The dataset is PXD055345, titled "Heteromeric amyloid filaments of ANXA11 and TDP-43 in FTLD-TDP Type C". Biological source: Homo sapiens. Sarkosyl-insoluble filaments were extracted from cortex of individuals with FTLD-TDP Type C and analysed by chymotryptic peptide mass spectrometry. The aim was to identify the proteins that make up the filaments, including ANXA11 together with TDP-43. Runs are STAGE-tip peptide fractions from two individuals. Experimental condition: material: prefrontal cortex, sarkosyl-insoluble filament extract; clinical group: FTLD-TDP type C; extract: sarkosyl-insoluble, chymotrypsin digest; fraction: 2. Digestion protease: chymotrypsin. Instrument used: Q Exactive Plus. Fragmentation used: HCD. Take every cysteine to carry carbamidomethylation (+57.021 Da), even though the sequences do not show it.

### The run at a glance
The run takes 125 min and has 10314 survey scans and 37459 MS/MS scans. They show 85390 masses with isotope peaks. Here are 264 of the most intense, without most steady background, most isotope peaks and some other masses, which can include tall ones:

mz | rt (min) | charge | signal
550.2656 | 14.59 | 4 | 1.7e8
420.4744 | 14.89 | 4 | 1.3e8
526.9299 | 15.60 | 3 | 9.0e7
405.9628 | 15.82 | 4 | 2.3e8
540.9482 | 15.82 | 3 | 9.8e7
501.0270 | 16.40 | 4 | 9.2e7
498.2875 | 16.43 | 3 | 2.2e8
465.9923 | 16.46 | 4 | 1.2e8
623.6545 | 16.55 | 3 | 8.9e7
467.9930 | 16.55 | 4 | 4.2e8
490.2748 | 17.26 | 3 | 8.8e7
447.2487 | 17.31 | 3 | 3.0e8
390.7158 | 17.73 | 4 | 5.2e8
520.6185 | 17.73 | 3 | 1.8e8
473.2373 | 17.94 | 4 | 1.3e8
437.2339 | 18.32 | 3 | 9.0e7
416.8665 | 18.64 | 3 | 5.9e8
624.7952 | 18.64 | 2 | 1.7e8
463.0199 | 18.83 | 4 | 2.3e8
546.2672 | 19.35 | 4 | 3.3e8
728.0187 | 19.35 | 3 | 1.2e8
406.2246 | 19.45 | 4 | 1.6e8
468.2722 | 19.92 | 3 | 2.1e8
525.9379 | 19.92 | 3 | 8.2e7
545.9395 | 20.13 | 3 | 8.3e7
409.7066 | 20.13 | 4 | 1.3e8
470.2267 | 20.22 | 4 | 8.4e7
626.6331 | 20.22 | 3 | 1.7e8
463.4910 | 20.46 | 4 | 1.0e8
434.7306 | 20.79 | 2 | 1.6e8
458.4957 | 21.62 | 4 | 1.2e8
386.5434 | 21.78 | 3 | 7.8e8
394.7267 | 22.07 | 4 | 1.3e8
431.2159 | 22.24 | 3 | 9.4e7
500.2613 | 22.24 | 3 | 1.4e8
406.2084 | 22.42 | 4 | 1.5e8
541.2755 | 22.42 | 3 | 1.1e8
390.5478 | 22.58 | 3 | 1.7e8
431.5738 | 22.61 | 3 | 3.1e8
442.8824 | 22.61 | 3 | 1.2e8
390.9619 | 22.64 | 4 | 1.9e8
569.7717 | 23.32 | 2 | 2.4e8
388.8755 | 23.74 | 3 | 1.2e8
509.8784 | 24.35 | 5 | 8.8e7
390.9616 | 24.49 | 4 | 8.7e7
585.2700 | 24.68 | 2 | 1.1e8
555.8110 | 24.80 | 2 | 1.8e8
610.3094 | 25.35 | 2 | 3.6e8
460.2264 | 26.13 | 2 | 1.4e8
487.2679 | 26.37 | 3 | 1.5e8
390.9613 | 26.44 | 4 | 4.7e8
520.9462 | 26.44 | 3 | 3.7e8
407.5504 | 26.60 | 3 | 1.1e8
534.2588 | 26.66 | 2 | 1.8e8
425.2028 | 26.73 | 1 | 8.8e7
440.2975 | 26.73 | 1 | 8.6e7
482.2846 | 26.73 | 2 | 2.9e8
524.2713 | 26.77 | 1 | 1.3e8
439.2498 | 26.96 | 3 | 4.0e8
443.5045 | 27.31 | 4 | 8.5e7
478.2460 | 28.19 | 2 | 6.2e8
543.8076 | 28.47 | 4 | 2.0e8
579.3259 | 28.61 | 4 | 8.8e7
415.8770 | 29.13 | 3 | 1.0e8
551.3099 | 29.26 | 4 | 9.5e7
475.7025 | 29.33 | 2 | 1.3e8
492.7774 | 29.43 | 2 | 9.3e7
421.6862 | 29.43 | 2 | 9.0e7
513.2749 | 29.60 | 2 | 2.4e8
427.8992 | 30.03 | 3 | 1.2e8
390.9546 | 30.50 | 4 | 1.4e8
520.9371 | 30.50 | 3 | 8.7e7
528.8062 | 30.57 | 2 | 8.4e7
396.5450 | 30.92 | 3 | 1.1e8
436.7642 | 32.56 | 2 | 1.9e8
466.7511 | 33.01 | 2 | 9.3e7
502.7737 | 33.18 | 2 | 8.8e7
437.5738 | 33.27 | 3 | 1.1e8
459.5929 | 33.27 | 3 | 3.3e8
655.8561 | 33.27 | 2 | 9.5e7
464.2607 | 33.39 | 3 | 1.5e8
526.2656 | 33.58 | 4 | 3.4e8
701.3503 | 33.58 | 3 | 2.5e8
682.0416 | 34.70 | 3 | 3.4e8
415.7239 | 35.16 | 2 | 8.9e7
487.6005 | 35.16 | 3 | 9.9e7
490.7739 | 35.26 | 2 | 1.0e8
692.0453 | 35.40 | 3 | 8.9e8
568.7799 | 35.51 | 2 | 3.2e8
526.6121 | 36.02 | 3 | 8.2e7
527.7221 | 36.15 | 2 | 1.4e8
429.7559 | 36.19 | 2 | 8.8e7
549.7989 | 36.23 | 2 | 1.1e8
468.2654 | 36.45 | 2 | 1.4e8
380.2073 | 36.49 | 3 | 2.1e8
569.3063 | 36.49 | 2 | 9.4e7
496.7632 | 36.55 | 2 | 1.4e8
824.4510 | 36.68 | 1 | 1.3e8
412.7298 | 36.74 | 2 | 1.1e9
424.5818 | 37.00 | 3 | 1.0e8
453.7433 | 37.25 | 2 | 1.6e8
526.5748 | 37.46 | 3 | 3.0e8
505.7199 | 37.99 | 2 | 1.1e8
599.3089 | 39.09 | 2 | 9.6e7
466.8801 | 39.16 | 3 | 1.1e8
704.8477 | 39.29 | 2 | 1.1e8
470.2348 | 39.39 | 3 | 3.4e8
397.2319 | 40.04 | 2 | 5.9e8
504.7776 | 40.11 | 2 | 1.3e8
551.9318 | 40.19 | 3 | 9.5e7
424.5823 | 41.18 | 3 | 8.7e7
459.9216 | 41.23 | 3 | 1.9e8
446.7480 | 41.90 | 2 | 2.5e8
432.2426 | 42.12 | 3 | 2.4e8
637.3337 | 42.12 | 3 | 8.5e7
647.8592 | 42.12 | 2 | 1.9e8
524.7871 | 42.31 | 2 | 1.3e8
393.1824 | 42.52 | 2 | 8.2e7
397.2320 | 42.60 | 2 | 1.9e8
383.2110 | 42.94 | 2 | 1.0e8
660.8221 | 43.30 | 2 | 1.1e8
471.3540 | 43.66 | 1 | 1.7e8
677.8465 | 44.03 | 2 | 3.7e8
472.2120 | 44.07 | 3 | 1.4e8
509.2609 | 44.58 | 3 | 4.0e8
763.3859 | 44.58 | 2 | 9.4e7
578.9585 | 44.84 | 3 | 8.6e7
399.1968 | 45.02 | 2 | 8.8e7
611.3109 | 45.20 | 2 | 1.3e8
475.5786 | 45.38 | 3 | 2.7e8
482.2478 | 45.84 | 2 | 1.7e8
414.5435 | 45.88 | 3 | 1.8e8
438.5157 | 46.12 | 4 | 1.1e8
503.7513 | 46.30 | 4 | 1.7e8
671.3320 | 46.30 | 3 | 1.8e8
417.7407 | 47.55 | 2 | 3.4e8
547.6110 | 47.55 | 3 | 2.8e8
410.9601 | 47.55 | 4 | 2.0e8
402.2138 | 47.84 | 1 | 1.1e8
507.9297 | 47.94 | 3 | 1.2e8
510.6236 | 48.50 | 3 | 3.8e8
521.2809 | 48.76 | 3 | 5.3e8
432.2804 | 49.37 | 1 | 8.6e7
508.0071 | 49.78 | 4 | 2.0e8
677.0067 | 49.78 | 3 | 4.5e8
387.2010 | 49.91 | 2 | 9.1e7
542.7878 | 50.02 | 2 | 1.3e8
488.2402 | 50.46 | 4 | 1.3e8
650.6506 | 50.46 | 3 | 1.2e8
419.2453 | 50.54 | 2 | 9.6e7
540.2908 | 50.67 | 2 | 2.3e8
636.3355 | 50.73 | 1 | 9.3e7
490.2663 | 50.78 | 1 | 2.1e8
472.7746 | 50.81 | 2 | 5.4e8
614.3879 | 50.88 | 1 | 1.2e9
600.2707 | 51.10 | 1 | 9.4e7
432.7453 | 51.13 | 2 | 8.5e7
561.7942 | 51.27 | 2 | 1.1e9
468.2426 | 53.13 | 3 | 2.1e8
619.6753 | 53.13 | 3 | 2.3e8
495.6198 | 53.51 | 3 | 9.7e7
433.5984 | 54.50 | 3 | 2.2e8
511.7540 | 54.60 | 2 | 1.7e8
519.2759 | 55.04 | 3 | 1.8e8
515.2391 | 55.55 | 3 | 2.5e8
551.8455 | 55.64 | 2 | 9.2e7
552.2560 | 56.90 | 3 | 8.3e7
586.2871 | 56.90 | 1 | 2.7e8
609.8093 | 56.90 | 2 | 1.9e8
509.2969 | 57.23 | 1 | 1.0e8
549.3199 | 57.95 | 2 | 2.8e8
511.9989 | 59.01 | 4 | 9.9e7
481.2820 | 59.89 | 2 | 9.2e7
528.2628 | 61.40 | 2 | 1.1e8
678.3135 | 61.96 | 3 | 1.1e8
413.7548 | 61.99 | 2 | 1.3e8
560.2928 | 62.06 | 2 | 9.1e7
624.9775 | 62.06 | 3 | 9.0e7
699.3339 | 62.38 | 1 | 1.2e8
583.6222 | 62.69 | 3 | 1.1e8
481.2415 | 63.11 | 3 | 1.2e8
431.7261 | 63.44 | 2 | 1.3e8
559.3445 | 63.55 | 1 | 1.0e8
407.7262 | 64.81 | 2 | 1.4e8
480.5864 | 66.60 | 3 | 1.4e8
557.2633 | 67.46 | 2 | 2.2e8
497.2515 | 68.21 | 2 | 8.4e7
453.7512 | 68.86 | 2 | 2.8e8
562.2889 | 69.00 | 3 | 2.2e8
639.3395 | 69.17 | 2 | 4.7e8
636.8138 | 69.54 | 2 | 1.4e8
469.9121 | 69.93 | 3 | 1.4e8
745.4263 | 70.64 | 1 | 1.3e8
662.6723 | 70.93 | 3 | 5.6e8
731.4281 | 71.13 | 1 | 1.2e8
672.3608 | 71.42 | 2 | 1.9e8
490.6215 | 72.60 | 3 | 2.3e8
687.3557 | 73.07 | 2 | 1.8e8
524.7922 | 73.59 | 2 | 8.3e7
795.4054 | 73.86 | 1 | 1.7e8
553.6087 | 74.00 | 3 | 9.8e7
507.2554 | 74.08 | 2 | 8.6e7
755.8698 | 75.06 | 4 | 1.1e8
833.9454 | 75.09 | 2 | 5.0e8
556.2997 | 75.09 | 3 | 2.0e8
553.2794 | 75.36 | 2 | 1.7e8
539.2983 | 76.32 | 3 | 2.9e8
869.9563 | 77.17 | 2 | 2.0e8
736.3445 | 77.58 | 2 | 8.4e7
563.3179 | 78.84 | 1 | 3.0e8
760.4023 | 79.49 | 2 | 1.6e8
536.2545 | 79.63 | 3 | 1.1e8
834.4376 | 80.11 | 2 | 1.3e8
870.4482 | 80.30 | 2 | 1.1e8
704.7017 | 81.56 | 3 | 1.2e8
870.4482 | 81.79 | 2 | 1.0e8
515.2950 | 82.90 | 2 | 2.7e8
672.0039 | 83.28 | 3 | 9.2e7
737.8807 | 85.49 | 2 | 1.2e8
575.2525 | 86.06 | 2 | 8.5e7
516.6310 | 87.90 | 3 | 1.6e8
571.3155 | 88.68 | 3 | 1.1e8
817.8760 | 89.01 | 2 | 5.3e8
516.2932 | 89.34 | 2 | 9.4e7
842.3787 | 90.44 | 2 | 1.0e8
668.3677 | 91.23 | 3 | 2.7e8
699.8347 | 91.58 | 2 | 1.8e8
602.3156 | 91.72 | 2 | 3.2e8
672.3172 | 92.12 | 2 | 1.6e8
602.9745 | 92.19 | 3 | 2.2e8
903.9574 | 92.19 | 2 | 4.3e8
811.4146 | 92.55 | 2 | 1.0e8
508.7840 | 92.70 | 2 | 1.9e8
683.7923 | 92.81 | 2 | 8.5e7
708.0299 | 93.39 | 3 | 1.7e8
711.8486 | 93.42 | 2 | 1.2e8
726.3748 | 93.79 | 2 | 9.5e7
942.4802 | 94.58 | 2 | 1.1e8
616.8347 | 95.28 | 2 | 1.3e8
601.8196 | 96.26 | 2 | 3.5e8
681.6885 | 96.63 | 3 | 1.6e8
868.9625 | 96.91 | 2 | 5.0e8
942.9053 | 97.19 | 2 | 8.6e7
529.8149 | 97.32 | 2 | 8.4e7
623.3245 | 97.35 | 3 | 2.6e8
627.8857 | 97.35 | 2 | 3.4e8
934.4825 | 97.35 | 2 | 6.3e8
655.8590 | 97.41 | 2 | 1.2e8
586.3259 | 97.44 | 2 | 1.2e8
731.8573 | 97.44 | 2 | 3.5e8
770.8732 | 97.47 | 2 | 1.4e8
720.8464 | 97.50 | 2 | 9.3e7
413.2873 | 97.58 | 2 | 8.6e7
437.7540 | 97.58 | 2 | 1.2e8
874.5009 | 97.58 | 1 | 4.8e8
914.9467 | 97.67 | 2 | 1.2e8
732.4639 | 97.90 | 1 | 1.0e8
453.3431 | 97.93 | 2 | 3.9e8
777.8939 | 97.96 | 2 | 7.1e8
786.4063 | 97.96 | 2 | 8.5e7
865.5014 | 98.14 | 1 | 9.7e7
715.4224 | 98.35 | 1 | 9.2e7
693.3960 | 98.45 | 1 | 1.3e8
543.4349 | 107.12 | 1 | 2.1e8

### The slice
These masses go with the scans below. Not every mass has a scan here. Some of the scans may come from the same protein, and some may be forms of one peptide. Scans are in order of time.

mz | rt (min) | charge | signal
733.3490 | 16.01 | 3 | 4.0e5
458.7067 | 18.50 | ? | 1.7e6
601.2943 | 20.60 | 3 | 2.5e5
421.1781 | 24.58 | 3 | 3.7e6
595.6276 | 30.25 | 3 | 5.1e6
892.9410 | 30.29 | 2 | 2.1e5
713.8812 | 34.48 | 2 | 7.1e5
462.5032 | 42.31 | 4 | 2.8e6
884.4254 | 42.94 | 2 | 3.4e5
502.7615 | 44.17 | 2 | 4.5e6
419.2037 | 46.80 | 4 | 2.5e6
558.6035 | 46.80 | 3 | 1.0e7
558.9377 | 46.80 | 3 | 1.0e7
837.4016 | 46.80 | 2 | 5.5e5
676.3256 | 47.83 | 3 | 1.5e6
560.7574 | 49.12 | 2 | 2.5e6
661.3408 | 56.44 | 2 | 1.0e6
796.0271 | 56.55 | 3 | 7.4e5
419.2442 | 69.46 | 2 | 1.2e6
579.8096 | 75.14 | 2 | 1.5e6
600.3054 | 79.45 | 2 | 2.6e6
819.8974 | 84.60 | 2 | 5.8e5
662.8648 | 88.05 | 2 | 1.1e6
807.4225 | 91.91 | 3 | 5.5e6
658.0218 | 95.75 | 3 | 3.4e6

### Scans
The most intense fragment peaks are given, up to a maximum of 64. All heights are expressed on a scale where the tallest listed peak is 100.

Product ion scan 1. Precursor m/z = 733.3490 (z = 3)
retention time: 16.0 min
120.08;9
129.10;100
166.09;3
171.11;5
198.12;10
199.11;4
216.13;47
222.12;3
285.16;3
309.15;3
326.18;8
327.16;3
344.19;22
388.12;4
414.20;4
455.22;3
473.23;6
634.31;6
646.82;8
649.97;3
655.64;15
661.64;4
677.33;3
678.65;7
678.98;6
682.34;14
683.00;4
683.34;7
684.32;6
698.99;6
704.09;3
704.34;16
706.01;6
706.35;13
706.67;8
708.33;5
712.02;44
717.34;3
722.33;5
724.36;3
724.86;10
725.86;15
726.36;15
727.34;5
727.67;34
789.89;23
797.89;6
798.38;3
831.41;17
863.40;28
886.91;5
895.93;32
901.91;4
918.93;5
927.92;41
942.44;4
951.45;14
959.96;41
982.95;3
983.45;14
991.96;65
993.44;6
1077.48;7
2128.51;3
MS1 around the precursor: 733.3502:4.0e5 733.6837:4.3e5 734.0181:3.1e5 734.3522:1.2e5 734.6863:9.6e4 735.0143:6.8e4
Peak annotations: none
Candidates, best first: none found

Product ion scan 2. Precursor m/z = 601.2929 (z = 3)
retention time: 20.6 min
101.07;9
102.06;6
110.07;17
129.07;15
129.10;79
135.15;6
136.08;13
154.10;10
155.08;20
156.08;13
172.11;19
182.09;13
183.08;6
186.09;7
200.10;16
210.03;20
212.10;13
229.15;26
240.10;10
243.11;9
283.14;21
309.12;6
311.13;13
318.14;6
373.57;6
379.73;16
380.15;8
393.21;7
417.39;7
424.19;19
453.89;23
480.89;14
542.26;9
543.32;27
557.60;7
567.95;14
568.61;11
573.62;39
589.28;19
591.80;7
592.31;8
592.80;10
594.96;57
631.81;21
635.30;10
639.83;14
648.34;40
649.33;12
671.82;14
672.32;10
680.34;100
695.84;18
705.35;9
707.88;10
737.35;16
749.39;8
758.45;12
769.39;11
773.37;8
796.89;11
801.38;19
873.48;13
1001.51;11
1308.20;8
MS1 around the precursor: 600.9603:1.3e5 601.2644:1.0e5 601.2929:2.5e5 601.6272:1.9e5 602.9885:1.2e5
Peak annotations: y2+ = 229.15; y5+ = 543.32; y7+ = 758.45; y7++ = 379.73; y8+ = 873.48; y11++ = 631.81; y12++ = 680.34; y13++ = 737.35; y15++ = 801.38; b2+ = 200.10; y12-NH3++ = 671.82; y15-CH4SO++ = 769.39; b2-H2O+ = 182.09; b2-NH3+ = 183.08; b3-NH3+ = 240.10; b4-NH3+ = 311.13; b5-H2O+ = 424.19; b7-H2O+ = 635.30; a1+ = 101.07; a2+ = 172.11; prec-H2O+++ = 594.96; internal AG = 129.07; internal AN = 186.09; internal NP = 212.10; internal GAN = 243.11; internal ANP = 283.14
Candidates, best first: {"QAGANPNM(ox)QDSKGRTPL at M+1": 0.99}

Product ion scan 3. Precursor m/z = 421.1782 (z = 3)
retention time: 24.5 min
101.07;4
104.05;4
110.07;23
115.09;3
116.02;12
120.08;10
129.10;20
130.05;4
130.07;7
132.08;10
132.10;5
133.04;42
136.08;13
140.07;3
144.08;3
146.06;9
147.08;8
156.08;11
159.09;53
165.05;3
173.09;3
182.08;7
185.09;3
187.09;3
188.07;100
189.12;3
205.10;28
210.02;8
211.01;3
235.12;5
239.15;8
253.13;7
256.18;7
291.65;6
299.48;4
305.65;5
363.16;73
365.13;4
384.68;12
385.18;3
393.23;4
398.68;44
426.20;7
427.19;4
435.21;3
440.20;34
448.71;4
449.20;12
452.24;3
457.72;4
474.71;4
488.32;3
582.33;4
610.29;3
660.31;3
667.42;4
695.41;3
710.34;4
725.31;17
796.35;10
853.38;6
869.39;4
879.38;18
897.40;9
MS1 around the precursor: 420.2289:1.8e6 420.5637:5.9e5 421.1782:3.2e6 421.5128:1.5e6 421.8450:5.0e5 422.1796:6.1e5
Peak annotations: y1+ = 205.10; y2+ = 365.13; b2+ = 256.18; b3+ = 393.23; b5+ = 610.29; b5++ = 305.65; b6+ = 725.31; b6++ = 363.16; b7+ = 796.35; b7++ = 398.68; b8+ = 897.40; b8++ = 449.20; y1-H2O+ = 187.09; b2-NH3+ = 239.15; b2-NH3++ = 120.08; b8-H2O+ = 879.38; b8-H2O++ = 440.20; internal AT = 173.09; H immonium = 110.07; C(cam) immonium = 133.04; W immonium = 159.09
Candidates, best first: {"VRHGCDATCW": 0.99}

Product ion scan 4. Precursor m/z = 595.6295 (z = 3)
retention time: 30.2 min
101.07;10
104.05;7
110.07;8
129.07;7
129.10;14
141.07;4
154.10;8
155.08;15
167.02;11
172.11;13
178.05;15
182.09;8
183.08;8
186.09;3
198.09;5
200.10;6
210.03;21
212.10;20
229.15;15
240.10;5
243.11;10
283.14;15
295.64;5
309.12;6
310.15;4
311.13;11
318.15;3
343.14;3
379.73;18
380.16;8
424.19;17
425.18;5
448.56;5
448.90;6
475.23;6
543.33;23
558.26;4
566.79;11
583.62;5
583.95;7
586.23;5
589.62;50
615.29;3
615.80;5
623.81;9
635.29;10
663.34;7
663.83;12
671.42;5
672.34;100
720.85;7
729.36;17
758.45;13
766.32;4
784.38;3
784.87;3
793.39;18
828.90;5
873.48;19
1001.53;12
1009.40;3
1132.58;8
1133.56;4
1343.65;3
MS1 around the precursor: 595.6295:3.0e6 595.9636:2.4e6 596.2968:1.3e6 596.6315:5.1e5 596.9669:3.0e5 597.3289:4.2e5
Peak annotations: y2+ = 229.15; y5+ = 543.33; y6+ = 671.42; y7+ = 758.45; y7++ = 379.73; y8+ = 873.48; y9+ = 1001.53; y10+ = 1132.58; y10++ = 566.79; y11++ = 623.81; y12++ = 672.34; y13++ = 729.36; y15++ = 793.39; y16++ = 828.90; b2+ = 200.10; y11-NH3++ = 615.29; y12-H2O++ = 663.34; y12-NH3++ = 663.83; y13-NH3++ = 720.85; y15-H2O++ = 784.38; y15-NH3++ = 784.87; b2-H2O+ = 182.09; b2-NH3+ = 183.08; b3-NH3+ = 240.10; b4-H2O+ = 310.15; b4-NH3+ = 311.13; b5-H2O+ = 424.19; b5-NH3+ = 425.18; b7-H2O+ = 635.29; b8-H2O+ = 766.32; a1+ = 101.07; a2+ = 172.11; prec-H2O+++ = 589.62; internal AG = 129.07; internal AN = 186.09; internal NP = 212.10; internal GAN = 243.11; internal ANP = 283.14; internal PNM = 343.14; internal PNMQD = 586.23; M immonium = 104.05; y11-NH3++ isotope = 615.80
Candidates, best first: {"QAGANPNMQDSKGRTPL": 0.99}

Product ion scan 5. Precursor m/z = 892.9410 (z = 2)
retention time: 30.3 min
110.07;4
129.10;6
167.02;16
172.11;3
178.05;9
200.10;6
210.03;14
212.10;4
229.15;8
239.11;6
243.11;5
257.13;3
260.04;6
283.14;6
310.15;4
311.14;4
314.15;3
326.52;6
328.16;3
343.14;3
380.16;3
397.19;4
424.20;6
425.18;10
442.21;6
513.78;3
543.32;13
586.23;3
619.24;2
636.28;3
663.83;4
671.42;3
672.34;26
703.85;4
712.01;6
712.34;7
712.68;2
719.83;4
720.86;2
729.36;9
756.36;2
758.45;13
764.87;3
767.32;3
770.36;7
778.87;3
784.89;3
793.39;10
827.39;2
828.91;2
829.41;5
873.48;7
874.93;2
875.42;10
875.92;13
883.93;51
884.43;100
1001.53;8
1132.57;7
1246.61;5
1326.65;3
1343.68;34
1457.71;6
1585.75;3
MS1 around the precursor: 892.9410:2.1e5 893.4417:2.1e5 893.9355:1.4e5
The same neutral mass as scan 4, in a different charge state and at about the same time. Shared peaks include that scan's y7+, y8+, y9+, y10+, y12++, y13++, y15++ and y16++.
Peak annotations: y2+ = 229.15; y5+ = 543.32; y6+ = 671.42; y7+ = 758.45; y8+ = 873.48; y9+ = 1001.53; y10+ = 1132.57; y11+ = 1246.61; y12+ = 1343.68; y12++ = 672.34; y13+ = 1457.71; y13++ = 729.36; y14++ = 764.87; y15+ = 1585.75; y15++ = 793.39; y16++ = 828.91; b2+ = 200.10; b3+ = 257.13; b4+ = 328.16; b5+ = 442.21; b15++ = 778.87; b16++ = 827.39; y12-NH3+ = 1326.65; y12-NH3++ = 663.83; y13-NH3++ = 720.86; y14-NH3++ = 756.36; y15-NH3++ = 784.89; b3-H2O+ = 239.11; b4-H2O+ = 310.15; b4-NH3+ = 311.14; b5-H2O+ = 424.20; b5-NH3+ = 425.18; b7-NH3+ = 636.28; b8-NH3+ = 767.32; b14-NH3++ = 719.83; b15-NH3++ = 770.36; a2+ = 172.11; prec-H2O++ = 883.93; prec-NH3++ = 884.43; internal NP = 212.10; internal GAN = 243.11; internal ANP = 283.14; internal AGAN = 314.15; internal PNM = 343.14; internal PNMQD = 586.23
Candidates, best first: {"QAGANPNMQDSKGRTPL": 0.99}

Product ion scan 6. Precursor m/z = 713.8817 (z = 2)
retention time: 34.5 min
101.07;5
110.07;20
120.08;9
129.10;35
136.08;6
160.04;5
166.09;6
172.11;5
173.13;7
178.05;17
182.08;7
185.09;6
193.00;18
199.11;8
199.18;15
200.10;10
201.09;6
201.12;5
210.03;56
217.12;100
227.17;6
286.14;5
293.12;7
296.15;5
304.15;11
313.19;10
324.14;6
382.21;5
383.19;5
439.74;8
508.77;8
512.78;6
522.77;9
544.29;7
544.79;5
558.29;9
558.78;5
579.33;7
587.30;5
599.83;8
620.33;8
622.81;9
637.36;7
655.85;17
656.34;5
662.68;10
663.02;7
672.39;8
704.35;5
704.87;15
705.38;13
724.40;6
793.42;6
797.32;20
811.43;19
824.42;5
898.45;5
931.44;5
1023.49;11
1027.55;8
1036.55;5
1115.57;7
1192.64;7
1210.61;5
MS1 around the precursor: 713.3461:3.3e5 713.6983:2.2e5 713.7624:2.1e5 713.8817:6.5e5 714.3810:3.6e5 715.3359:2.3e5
Peak annotations: y2+ = 217.12; y3+ = 304.15; y6+ = 587.30; y10+ = 1027.55; b2+ = 200.10; b3+ = 313.19; y2-H2O+ = 199.11; y3-H2O+ = 286.14; y12-NH3+ = 1210.61; b3-NH3+ = 296.15; b4-H2O+ = 382.21; b4-NH3+ = 383.19; b12-H2O+ = 1192.64; a1+ = 101.07; a2+ = 172.11; prec-H2O++ = 704.87; prec-NH3++ = 705.38; internal PKQSPV = 637.36
Candidates, best first: {"QALSPKQSPVSSPT": 0.80}

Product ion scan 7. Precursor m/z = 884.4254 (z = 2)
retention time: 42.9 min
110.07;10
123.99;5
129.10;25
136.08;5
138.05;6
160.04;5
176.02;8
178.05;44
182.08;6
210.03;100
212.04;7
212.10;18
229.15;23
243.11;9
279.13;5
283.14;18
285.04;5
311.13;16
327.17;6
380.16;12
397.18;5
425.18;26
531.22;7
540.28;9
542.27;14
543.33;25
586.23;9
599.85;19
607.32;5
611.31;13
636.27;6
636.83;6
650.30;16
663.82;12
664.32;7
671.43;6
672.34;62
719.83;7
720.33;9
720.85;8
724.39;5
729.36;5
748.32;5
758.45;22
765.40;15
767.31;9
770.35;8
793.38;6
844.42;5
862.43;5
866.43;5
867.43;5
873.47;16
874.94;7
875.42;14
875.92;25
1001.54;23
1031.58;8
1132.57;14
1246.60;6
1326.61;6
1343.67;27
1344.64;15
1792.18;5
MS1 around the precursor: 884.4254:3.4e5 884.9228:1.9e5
Against scan 4, the neutral mass is about 17.03 Da lighter. Recurring here: that scan's y6+, y7+, y8+, y9+, y10+, y12++, y13++ and y15++.
Peak annotations: y2+ = 229.15; y5+ = 543.33; y6+ = 671.43; y7+ = 758.45; y8+ = 873.47; y9+ = 1001.54; y10+ = 1132.57; y11+ = 1246.60; y12+ = 1343.67; y12++ = 672.34; y13++ = 729.36; y15++ = 793.38; b4+ = 311.13; b5+ = 425.18; b7+ = 636.27; b8+ = 767.31; b14++ = 719.83; b15++ = 770.35; y12-NH3++ = 663.82; y13-NH3++ = 720.85; a3+ = 212.10; a4+ = 283.14; a5+ = 397.18; prec-H2O++ = 875.42; prec-NH3++ = 875.92; internal GAN = 243.11; internal PNMQD = 586.23; b14++ isotope = 720.33
Candidates, best first: {"(pyro)-QAGANPNMQDSKGRTPL": 0.99}

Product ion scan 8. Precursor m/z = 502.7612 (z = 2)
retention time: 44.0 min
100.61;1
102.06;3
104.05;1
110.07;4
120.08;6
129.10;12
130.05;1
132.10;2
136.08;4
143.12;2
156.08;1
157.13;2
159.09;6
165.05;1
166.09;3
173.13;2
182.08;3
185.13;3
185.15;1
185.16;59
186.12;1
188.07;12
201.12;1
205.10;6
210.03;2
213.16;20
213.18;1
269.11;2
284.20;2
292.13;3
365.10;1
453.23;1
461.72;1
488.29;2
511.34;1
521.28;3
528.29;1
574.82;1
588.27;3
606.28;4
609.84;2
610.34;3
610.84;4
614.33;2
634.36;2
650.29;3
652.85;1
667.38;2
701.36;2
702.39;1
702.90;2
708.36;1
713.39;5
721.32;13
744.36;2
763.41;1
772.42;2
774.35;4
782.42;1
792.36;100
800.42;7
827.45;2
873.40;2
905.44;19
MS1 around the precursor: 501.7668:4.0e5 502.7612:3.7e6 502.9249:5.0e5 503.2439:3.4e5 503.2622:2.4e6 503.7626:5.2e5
Peak annotations: y1+ = 205.10; y2+ = 292.13; y5+ = 650.29; y6+ = 721.32; y7+ = 792.36; y8+ = 905.44; y8++ = 453.23; b2+ = 213.16; b3+ = 284.20; b5+ = 511.34; b7+ = 713.39; b8+ = 800.42; y7-H2O+ = 774.35; b8-H2O+ = 782.42; a2+ = 185.16; a8+ = 772.42; internal LA-CO = 157.13; internal LA = 185.13; W immonium = 159.09
Candidates, best first: {"VLAARSDSW": 0.99}
Likely interfering peptide: VRNASSEEIQRAF (3+, m/z 502.93): y1+ = 166.09; y4+ = 521.28; b5+ = 528.29; y5+ = 634.36; b7+ = 744.36; y6+ = 763.41; b8+ = 873.40

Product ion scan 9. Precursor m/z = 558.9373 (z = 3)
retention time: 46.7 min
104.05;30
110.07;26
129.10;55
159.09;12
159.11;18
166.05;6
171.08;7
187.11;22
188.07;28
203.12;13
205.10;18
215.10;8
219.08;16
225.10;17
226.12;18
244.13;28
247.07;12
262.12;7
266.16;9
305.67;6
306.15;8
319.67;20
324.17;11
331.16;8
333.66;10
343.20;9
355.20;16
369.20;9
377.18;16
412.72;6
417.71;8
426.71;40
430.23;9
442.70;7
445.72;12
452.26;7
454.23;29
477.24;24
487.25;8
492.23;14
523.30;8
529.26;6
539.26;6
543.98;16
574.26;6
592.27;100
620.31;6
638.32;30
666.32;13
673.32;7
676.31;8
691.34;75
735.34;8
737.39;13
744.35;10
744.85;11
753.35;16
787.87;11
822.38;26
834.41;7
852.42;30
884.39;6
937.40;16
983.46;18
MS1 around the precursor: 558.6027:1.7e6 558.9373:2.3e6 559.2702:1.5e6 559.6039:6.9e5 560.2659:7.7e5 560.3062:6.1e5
Peak annotations: y1+ = 205.10; y2+ = 262.12; y4+ = 477.24; y5+ = 592.27; y6+ = 691.34; y7+ = 822.38; y8+ = 937.40; y13++ = 744.35; y14++ = 787.87; b2+ = 187.11; b3+ = 324.17; b4+ = 452.26; b5+ = 523.30; b6+ = 638.32; b6++ = 319.67; b7+ = 737.39; b7++ = 369.20; b8+ = 852.42; b8++ = 426.71; b9+ = 983.46; b9++ = 492.23; y5-H2O+ = 574.26; y6-H2O+ = 673.32; y13-H2O++ = 735.34; b3-H2O+ = 306.15; b6-H2O+ = 620.31; b8-H2O+ = 834.41; b8-H2O++ = 417.71; a2+ = 159.11; internal DV = 215.10; internal DM-CO = 219.08; internal SH = 225.10; internal DK = 244.13; internal DM = 247.07; internal HK = 266.16; internal DKS = 331.16; internal VDK = 343.20; internal VDKS = 430.23; M immonium = 104.05; H immonium = 110.07; W immonium = 159.09; y13++ isotope = 744.85
Candidates, best first: {"VSHKADVDMVDKSGW at M+1": 0.99}

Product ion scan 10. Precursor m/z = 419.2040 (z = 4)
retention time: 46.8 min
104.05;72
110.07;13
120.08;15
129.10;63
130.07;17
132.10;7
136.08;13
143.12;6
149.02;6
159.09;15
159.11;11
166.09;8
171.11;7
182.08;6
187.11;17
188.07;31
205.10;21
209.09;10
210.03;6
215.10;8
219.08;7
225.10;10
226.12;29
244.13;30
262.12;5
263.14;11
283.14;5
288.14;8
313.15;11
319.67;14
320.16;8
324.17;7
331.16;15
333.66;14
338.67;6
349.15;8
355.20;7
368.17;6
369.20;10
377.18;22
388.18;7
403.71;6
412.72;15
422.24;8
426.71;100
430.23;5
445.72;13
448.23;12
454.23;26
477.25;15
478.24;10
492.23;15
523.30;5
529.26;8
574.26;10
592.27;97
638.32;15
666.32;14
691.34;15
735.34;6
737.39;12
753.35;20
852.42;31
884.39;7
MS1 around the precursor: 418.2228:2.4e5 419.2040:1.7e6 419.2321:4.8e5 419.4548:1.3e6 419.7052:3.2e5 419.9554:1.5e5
Peak annotations: y1+ = 205.10; y2+ = 262.12; y3+ = 349.15; y4+ = 477.25; y5+ = 592.27; y6+ = 691.34; b2+ = 187.11; b3+ = 324.17; b5+ = 523.30; b6+ = 638.32; b6++ = 319.67; b7+ = 737.39; b7++ = 369.20; b8+ = 852.42; b8++ = 426.71; b9++ = 492.23; y5-H2O+ = 574.26; a2+ = 159.11; internal DV = 215.10; internal SH = 225.10; internal DK = 244.13; internal DKS-H2O = 313.15; internal DKS = 331.16; internal DKSG = 388.18; internal VDKS = 430.23; M immonium = 104.05; H immonium = 110.07; W immonium = 159.09
Candidates, best first: {"VSHKADVDMVDKSGW": 0.99}

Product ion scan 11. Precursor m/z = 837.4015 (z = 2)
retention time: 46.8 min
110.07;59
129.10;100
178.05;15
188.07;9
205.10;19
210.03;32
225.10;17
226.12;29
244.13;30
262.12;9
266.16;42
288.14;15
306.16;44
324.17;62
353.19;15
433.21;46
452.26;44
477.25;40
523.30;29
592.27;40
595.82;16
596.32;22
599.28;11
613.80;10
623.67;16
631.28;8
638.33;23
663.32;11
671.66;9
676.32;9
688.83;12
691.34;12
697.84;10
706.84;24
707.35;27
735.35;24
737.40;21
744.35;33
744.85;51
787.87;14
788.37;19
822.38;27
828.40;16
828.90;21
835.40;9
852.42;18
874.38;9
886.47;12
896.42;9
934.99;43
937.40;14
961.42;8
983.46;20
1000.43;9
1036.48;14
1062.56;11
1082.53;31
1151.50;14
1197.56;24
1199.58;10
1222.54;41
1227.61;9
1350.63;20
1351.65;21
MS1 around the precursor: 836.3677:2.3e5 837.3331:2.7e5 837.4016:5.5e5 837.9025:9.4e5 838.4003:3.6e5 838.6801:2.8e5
The same neutral mass as scan 10, in a different charge state and at about the same time. Recurring here: that scan's b6+, b7+, b8+, y1+, y2+, y4+, y5+ and y6+.
Peak annotations: y1+ = 205.10; y2+ = 262.12; y4+ = 477.25; y5+ = 592.27; y6+ = 691.34; y7+ = 822.38; y8+ = 937.40; y9+ = 1036.48; y10+ = 1151.50; y11+ = 1222.54; y12+ = 1350.63; y13++ = 744.35; y14++ = 787.87; b3+ = 324.17; b4+ = 452.26; b5+ = 523.30; b6+ = 638.33; b7+ = 737.40; b8+ = 852.42; b9+ = 983.46; b10+ = 1082.53; b11+ = 1197.56; b11++ = 599.28; b12++ = 663.32; b13++ = 706.84; b14++ = 735.35; b3-H2O+ = 306.16; b8-NH3+ = 835.40; b13-H2O++ = 697.84; prec-H2O++ = 828.40; prec-NH3++ = 828.90; internal SH = 225.10; internal DK = 244.13; internal HK = 266.16; internal SHK = 353.19; H immonium = 110.07; b13++ isotope = 707.35; y13++ isotope = 744.85; y14++ isotope = 788.37
Candidates, best first: {"VSHKADVDMVDKSGW": 0.99}

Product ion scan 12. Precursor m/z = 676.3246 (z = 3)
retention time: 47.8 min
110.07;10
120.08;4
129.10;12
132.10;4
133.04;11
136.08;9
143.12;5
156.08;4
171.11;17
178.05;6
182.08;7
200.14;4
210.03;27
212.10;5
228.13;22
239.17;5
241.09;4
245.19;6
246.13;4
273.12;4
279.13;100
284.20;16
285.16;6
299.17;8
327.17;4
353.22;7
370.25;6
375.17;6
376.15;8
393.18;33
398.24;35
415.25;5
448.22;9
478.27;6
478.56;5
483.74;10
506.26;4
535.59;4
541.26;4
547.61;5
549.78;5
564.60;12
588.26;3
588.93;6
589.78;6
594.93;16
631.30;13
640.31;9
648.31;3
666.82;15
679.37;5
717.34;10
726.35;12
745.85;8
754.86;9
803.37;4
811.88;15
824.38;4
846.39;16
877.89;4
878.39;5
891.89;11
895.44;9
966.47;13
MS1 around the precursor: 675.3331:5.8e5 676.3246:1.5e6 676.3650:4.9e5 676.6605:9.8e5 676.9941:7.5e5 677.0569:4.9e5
Peak annotations: y1+ = 132.10; y2+ = 245.19; b6+ = 679.37; b8+ = 895.44; b8++ = 448.22; b9+ = 966.47; b9++ = 483.74; b11++ = 589.78; b12++ = 640.31; b14++ = 726.35; b15++ = 754.86; b16++ = 811.88; b17++ = 891.89; b12-H2O++ = 631.30; b13-H2O++ = 666.82; b14-H2O++ = 717.34; b15-H2O++ = 745.85; b16-NH3++ = 803.37; internal TGN = 273.12; H immonium = 110.07; C(cam) immonium = 133.04
Candidates, best first: {"IQRGSHTDAPDTATGNCLL": 0.99}

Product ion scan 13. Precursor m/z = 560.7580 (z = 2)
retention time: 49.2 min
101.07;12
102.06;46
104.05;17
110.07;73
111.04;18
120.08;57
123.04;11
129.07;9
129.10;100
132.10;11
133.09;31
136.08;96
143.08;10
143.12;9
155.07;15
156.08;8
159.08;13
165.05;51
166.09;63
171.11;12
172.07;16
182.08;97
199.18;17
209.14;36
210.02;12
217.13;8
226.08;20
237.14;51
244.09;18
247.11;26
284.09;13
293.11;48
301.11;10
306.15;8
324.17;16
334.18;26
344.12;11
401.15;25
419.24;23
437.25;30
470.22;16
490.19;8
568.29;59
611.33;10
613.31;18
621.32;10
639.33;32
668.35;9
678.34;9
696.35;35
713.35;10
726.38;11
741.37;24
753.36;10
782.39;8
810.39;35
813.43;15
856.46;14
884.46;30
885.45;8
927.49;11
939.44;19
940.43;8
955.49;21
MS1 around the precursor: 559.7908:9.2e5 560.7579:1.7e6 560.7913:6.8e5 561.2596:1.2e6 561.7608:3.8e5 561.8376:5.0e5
Peak annotations: y1+ = 182.08; b2+ = 237.14; b3+ = 324.17; b4+ = 437.25; b5+ = 568.29; b6+ = 639.33; b7+ = 696.35; b8+ = 810.39; b9+ = 939.44; b9++ = 470.22; y2-H2O+ = 293.11; b3-H2O+ = 306.15; b4-H2O+ = 419.24; b6-H2O+ = 621.32; b7-H2O+ = 678.34; a2+ = 209.14; a6+ = 611.33; a7+ = 668.35; internal AG-CO = 101.07; internal AG = 129.07; internal GN = 172.07; internal NE-H2O = 226.08; internal NE = 244.09; internal GNE = 301.11; E immonium = 102.06; M immonium = 104.05; H immonium = 110.07; Y immonium = 136.08
Candidates, best first: {"HVSIMAGNEY": 0.99}

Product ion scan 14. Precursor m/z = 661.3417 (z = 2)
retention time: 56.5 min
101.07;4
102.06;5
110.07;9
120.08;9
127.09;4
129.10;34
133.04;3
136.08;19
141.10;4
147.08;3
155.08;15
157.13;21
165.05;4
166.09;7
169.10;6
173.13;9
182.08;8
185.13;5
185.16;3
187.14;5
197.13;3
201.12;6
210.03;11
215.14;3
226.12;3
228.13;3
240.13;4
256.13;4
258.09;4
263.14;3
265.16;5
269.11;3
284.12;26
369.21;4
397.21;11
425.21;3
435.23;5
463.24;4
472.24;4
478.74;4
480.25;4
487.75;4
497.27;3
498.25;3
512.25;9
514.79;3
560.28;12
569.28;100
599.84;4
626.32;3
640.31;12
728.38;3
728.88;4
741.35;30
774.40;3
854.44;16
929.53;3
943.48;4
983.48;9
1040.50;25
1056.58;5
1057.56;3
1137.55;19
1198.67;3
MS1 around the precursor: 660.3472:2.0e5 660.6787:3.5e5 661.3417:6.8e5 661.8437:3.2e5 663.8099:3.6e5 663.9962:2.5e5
Peak annotations: y1+ = 182.08; y2+ = 269.11; y3+ = 425.21; y4+ = 512.25; y5+ = 640.31; y6+ = 741.35; y7+ = 854.44; y8+ = 983.48; y9+ = 1040.50; y10+ = 1137.55; y10++ = 569.28; b2+ = 185.13; y10-H2O++ = 560.28; a2+ = 157.13; internal PG-CO = 127.09; internal PG = 155.08; internal LT-CO = 187.14; internal LT-H2O = 197.13; internal LT = 215.14; internal PGE = 284.12; internal LPGE = 397.21; internal ELTQ = 472.24; internal PGELT = 498.25; internal PGELTQ = 626.32; Q immonium = 101.07; E immonium = 102.06; Y immonium = 136.08
Candidates, best first: {"ALPGELTQSRSY": 0.99}

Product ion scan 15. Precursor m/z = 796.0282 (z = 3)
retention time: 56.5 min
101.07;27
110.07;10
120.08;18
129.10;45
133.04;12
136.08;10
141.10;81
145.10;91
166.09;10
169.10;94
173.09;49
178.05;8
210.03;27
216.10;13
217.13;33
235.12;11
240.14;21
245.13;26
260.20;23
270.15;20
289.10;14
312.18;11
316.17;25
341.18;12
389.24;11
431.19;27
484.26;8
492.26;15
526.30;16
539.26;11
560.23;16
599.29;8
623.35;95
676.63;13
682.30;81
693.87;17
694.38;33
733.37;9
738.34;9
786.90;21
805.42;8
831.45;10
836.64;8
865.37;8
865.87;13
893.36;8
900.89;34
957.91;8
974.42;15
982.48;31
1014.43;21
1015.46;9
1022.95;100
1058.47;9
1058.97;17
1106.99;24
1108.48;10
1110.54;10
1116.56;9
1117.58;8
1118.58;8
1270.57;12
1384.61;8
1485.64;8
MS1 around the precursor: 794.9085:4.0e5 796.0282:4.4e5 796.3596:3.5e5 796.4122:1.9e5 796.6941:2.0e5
Peak annotations: y2+ = 260.20; y3+ = 389.24; y4+ = 526.30; y5+ = 623.35; y5++ = 312.18; y6+ = 694.38; y8+ = 982.48; y9+ = 1110.54; y10+ = 1270.57; y11+ = 1384.61; y12+ = 1485.64; y14++ = 865.37; y15++ = 900.89; y16++ = 974.42; y17++ = 1022.95; y18++ = 1058.47; y19++ = 1106.99; b2+ = 173.09; b3+ = 270.15; b4+ = 341.18; y7-NH3+ = 805.42; y17-NH3++ = 1014.43; a2+ = 145.10; internal AP-CO = 141.10; internal AP = 169.10; internal TN = 216.10; internal PF-CO = 217.13; internal PH = 235.12; internal APA = 240.14; internal PF = 245.13; internal CQ = 289.10; internal APF = 316.17; internal PFAD = 431.19; internal PAPFA = 484.26; internal PHEK = 492.26; internal PFADE = 560.23; internal PAPFAD = 599.29; Q immonium = 101.07; H immonium = 110.07; F immonium = 120.08; C(cam) immonium = 133.04; y14++ isotope = 865.87; y18++ isotope = 1058.97
Candidates, best first: {"TAPAPFADETNCQCQAPHEKL at M+1": 0.99}

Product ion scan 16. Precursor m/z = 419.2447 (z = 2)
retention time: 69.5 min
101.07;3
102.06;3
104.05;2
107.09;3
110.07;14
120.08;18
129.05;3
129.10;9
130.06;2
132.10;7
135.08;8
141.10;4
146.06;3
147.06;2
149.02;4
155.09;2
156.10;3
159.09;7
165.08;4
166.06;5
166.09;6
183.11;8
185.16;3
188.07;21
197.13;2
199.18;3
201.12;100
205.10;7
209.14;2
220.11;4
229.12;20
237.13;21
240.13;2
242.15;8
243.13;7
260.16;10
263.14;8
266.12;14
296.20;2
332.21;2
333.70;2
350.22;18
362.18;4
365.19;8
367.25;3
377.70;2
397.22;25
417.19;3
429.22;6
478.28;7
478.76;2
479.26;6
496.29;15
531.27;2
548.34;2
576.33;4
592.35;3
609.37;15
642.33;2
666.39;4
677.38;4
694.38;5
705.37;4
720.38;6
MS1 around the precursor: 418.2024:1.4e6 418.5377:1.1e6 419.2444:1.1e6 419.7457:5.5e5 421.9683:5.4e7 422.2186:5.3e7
Peak annotations: y1+ = 132.10; y2+ = 260.16; y3+ = 397.22; y4+ = 496.29; y5+ = 609.37; b2+ = 229.12; y2-H2O+ = 242.15; y2-NH3+ = 243.13; y4-H2O+ = 478.28; y4-NH3+ = 479.26; y4-NH3++ = 240.13; y5-NH3+ = 592.35; a2+ = 201.12; internal VH-CO = 209.14; internal VH = 237.13; internal HQ = 266.12; internal IVH = 350.22; internal VHQ = 365.19; Q immonium = 101.07; H immonium = 110.07
Candidates, best first: {"DLIVHQL": 0.90}

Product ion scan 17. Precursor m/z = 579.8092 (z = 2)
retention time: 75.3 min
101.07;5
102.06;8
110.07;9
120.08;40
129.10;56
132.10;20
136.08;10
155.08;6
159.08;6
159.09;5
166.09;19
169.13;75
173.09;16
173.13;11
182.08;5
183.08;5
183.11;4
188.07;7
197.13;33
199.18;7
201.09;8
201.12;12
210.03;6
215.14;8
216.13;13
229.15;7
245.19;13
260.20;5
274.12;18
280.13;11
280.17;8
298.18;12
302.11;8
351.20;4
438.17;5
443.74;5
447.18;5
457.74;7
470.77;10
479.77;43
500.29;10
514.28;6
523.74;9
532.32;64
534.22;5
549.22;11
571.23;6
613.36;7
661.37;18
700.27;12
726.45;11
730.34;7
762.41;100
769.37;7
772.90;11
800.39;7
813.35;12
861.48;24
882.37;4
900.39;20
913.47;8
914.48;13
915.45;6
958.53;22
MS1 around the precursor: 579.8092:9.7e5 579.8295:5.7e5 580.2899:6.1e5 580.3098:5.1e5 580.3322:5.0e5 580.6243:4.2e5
Peak annotations: y1+ = 132.10; y4+ = 532.32; y5+ = 661.37; y6+ = 762.41; y7+ = 861.48; y8+ = 958.53; y8++ = 479.77; b2+ = 201.09; y8-H2O++ = 470.77; b2-H2O+ = 183.08; b3-H2O+ = 280.13; a1+ = 102.06; a2+ = 173.09; internal PV-CO = 169.13; internal VT-CO = 173.13; internal VT-H2O = 183.11; internal PV = 197.13; internal VT = 201.12; internal PVT-H2O = 280.17; internal PVT = 298.18; F immonium = 120.08
Candidates, best first: {"EAPVTEPRFL": 0.99}

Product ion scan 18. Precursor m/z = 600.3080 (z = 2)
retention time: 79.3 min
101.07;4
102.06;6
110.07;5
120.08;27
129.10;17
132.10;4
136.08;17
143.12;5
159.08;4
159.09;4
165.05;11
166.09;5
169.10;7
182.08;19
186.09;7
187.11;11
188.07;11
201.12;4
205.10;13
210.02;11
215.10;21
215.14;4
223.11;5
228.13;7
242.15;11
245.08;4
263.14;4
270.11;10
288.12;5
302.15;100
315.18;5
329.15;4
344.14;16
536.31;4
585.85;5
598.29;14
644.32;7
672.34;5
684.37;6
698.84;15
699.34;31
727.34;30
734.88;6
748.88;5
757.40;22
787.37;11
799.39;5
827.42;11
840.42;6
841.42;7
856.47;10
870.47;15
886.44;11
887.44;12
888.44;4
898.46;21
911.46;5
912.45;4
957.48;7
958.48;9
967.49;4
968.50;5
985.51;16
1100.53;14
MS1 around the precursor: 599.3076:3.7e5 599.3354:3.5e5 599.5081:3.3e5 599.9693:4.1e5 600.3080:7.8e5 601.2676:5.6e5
Peak annotations: y1+ = 205.10; y2+ = 302.15; y5+ = 644.32; y6+ = 757.40; y7+ = 856.47; y8+ = 985.51; y9+ = 1100.53; b2+ = 215.10; b3+ = 344.14; b7+ = 827.42; b8+ = 898.46; y8-H2O+ = 967.49; a2+ = 187.11; a8+ = 870.47; E immonium = 102.06; W immonium = 159.09
Candidates, best first: {"VDEVIRDAPW": 0.99}
Likely interfering peptide: SARPADEIAVDRDVPW (3+, m/z 599.64): b2+ = 159.08; b3+ = 315.18; b6+ = 598.29; y5+ = 672.34; b7+ = 727.34; y6+ = 787.37; b8+ = 840.42; y7+ = 886.44; b9+ = 911.46; y8+ = 957.48

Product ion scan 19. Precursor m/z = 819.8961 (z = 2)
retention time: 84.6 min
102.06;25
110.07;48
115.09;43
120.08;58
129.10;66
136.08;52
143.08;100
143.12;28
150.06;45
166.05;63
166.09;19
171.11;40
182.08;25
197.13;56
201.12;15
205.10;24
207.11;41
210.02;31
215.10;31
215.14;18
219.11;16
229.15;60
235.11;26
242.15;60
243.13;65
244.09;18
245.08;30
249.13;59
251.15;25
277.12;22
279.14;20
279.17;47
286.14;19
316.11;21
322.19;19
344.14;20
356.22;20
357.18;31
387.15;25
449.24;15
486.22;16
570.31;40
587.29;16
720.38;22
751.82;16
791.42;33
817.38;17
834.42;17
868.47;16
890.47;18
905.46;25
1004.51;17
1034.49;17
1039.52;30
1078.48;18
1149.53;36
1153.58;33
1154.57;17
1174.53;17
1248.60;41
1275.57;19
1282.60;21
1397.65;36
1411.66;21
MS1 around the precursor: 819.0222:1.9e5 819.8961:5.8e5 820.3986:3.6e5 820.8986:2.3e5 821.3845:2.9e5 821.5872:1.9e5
Peak annotations: y1+ = 150.06; y2+ = 249.13; y5+ = 570.31; y8+ = 868.47; y11+ = 1153.58; y13+ = 1397.65; b2+ = 143.08; b3+ = 242.15; b4+ = 357.18; b5+ = 486.22; a2+ = 115.09; internal AVD = 286.14; internal ALH = 322.19; internal VDE = 344.14; E immonium = 102.06; H immonium = 110.07
Candidates, best first: {"AAVDENGNNALHLAVM": 0.99}

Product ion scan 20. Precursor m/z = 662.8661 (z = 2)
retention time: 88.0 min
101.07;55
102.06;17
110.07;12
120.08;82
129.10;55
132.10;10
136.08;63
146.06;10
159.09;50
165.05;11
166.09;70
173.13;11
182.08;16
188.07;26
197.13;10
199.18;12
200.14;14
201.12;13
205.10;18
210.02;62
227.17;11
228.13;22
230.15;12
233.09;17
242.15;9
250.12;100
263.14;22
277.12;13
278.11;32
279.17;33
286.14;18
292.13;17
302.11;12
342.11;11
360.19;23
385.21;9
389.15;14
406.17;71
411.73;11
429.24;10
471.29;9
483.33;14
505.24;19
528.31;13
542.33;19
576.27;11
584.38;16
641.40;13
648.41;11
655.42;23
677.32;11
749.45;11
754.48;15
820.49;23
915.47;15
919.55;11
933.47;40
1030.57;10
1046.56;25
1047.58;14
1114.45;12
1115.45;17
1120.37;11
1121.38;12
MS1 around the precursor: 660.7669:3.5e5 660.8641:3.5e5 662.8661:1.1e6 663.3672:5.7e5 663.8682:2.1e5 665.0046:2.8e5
Peak annotations: y1+ = 166.09; y2+ = 279.17; y5+ = 648.41; y6+ = 749.45; y7+ = 820.49; y8+ = 919.55; b2+ = 278.11; b3+ = 406.17; b4+ = 505.24; b5+ = 576.27; b6+ = 677.32; b8+ = 933.47; b9+ = 1046.56; b3-NH3+ = 389.15; b8-H2O+ = 915.47; a2+ = 250.12; internal LL-CO = 199.18; internal QV-CO = 200.14; internal LL = 227.17; internal QV = 228.13; internal TK = 230.15; internal QL = 242.15; internal YQ = 292.13; internal ATKQ = 429.24; internal TKQL = 471.29; internal KQLL = 483.33; Q immonium = 101.07; F immonium = 120.08; Y immonium = 136.08
Candidates, best first: {"NYQVATKQLLF": 0.99}

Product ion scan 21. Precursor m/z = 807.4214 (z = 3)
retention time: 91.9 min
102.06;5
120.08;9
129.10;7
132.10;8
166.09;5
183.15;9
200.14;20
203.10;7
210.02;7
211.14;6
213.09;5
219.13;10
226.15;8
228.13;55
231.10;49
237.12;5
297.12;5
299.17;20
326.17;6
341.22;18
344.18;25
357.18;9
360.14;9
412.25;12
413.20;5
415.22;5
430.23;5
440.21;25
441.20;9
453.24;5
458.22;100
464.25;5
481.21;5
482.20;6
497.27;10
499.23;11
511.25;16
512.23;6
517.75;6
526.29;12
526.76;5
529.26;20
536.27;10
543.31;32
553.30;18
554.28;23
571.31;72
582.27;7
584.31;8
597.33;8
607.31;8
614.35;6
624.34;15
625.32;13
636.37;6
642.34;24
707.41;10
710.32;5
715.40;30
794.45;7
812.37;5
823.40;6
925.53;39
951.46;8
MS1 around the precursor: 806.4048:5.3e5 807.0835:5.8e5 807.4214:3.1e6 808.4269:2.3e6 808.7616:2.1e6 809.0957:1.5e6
Peak annotations: y1+ = 132.10; y2+ = 219.13; y7+ = 715.40; y9+ = 925.53; b5+ = 499.23; b7+ = 710.32; b8+ = 823.40; b9+ = 951.46; b3-NH3+ = 297.12; b5-H2O+ = 481.21; b5-NH3+ = 482.20; E immonium = 102.06
Candidates, best first: {"QQGANPNLQTEEALPLPKEAASL at M+1": 0.90}

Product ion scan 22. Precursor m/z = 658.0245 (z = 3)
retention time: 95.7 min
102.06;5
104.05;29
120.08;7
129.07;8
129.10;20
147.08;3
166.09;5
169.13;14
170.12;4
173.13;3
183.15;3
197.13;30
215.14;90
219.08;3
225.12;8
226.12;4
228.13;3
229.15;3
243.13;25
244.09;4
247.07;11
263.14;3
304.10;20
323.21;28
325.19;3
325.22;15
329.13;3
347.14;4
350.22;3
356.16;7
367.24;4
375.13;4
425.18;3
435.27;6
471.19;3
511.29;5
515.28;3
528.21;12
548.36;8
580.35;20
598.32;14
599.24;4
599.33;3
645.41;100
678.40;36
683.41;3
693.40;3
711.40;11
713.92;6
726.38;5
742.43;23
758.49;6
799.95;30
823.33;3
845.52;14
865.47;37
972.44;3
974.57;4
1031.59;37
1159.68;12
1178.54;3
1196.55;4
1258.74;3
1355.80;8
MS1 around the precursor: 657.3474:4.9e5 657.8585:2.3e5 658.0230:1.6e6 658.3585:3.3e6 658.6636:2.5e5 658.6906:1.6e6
Peak annotations: y1+ = 166.09; y3+ = 435.27; y4+ = 548.36; y5+ = 645.41; y5++ = 323.21; y6+ = 758.49; y7+ = 845.52; y8+ = 974.57; y9+ = 1031.59; y10+ = 1159.68; y10++ = 580.35; y11+ = 1258.74; y12+ = 1355.80; y12++ = 678.40; y13++ = 713.92; y14++ = 742.43; y15++ = 799.95; y16++ = 865.47; b2+ = 243.13; b2-H2O+ = 225.12; b3-H2O+ = 356.16; b4-H2O+ = 471.19; b5-H2O+ = 528.21; b12-H2O+ = 1196.55; a1+ = 102.06; a2+ = 215.14; internal GA = 129.07; internal PV-CO = 169.13; internal PV = 197.13; internal MD-CO = 219.08; internal GAP = 226.12; internal DGA = 244.09; internal MD = 247.07; internal MDG = 304.10; internal GAPV = 325.19; internal PVK = 325.22; internal PIR = 367.24; internal MDGA = 375.13; internal PVKGE = 511.29; internal PVKGES = 598.32; M immonium = 104.05; F immonium = 120.08
Candidates, best first: {"EIMDGAPVKGESIPIRLF": 0.99}

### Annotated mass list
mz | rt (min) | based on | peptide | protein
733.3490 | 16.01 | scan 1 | unassigned | -
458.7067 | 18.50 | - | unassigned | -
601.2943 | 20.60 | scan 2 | QAGANPNM(ox)QDSKGRTPL at M+1 | ANKFY1
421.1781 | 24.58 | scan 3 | VRHGCDATCW | ANKFY1
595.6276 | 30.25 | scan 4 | QAGANPNMQDSKGRTPL | ANKFY1
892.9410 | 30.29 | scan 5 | QAGANPNMQDSKGRTPL | ANKFY1
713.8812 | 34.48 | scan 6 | QALSPKQSPVSSPT (uncertain) | PCYT1B, if the peptide is right
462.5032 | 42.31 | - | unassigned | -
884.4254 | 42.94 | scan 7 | (pyro)-QAGANPNMQDSKGRTPL | ANKFY1
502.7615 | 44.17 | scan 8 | VLAARSDSW | ANKFY1
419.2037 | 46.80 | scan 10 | VSHKADVDMVDKSGW | ANKFY1
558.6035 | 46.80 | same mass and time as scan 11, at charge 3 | VSHKADVDMVDKSGW | ANKFY1
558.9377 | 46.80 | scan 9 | VSHKADVDMVDKSGW at M+1 | ANKFY1
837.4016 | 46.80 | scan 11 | VSHKADVDMVDKSGW | ANKFY1
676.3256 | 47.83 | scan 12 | IQRGSHTDAPDTATGNCLL | ANKFY1
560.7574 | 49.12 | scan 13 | HVSIMAGNEY | ANKFY1
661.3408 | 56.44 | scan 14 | ALPGELTQSRSY | VPS26A
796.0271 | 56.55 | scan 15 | TAPAPFADETNCQCQAPHEKL at M+1 | PCYT1B
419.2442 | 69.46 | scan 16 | DLIVHQL | VPS26A (or a close relative)
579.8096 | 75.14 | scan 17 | EAPVTEPRFL | VPS52
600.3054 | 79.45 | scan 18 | VDEVIRDAPW | PCYT1B
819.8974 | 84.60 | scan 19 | AAVDENGNNALHLAVM | ANKFY1
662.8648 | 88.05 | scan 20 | NYQVATKQLLF | ANKFY1
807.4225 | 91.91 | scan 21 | QQGANPNLQTEEALPLPKEAASL at M+1 | ANKFY1
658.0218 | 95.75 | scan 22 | EIMDGAPVKGESIPIRLF | VPS26A

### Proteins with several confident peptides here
- Scans 2, 3, 4, 5, 7, 8, 9, 10, 11, 12, 13, 19, 20 and 21: 9 peptides of Rabankyrin-5 (ANKFY1, Q9P2R3). These scans cover residues 85-93, 276-290, 355-381, 444-462, 512-534, 708-717, 966-981 and 1082-1092 of its 1169 residues.
- Scans 14, 16 and 22: 3 peptides of Vacuolar protein sorting-associated protein 26A (VPS26A, O75436). These scans cover residues 96-107, 148-154 and 234-251 of its 327 residues. 1 of the peptides could also come from a close relative.
- Scans 15 and 18: 2 peptides of Choline-phosphate cytidylyltransferase B (PCYT1B, Q9Y5K3). These scans cover residues 42-62 and 142-151 of its 369 residues. Scan 6 may belong here too.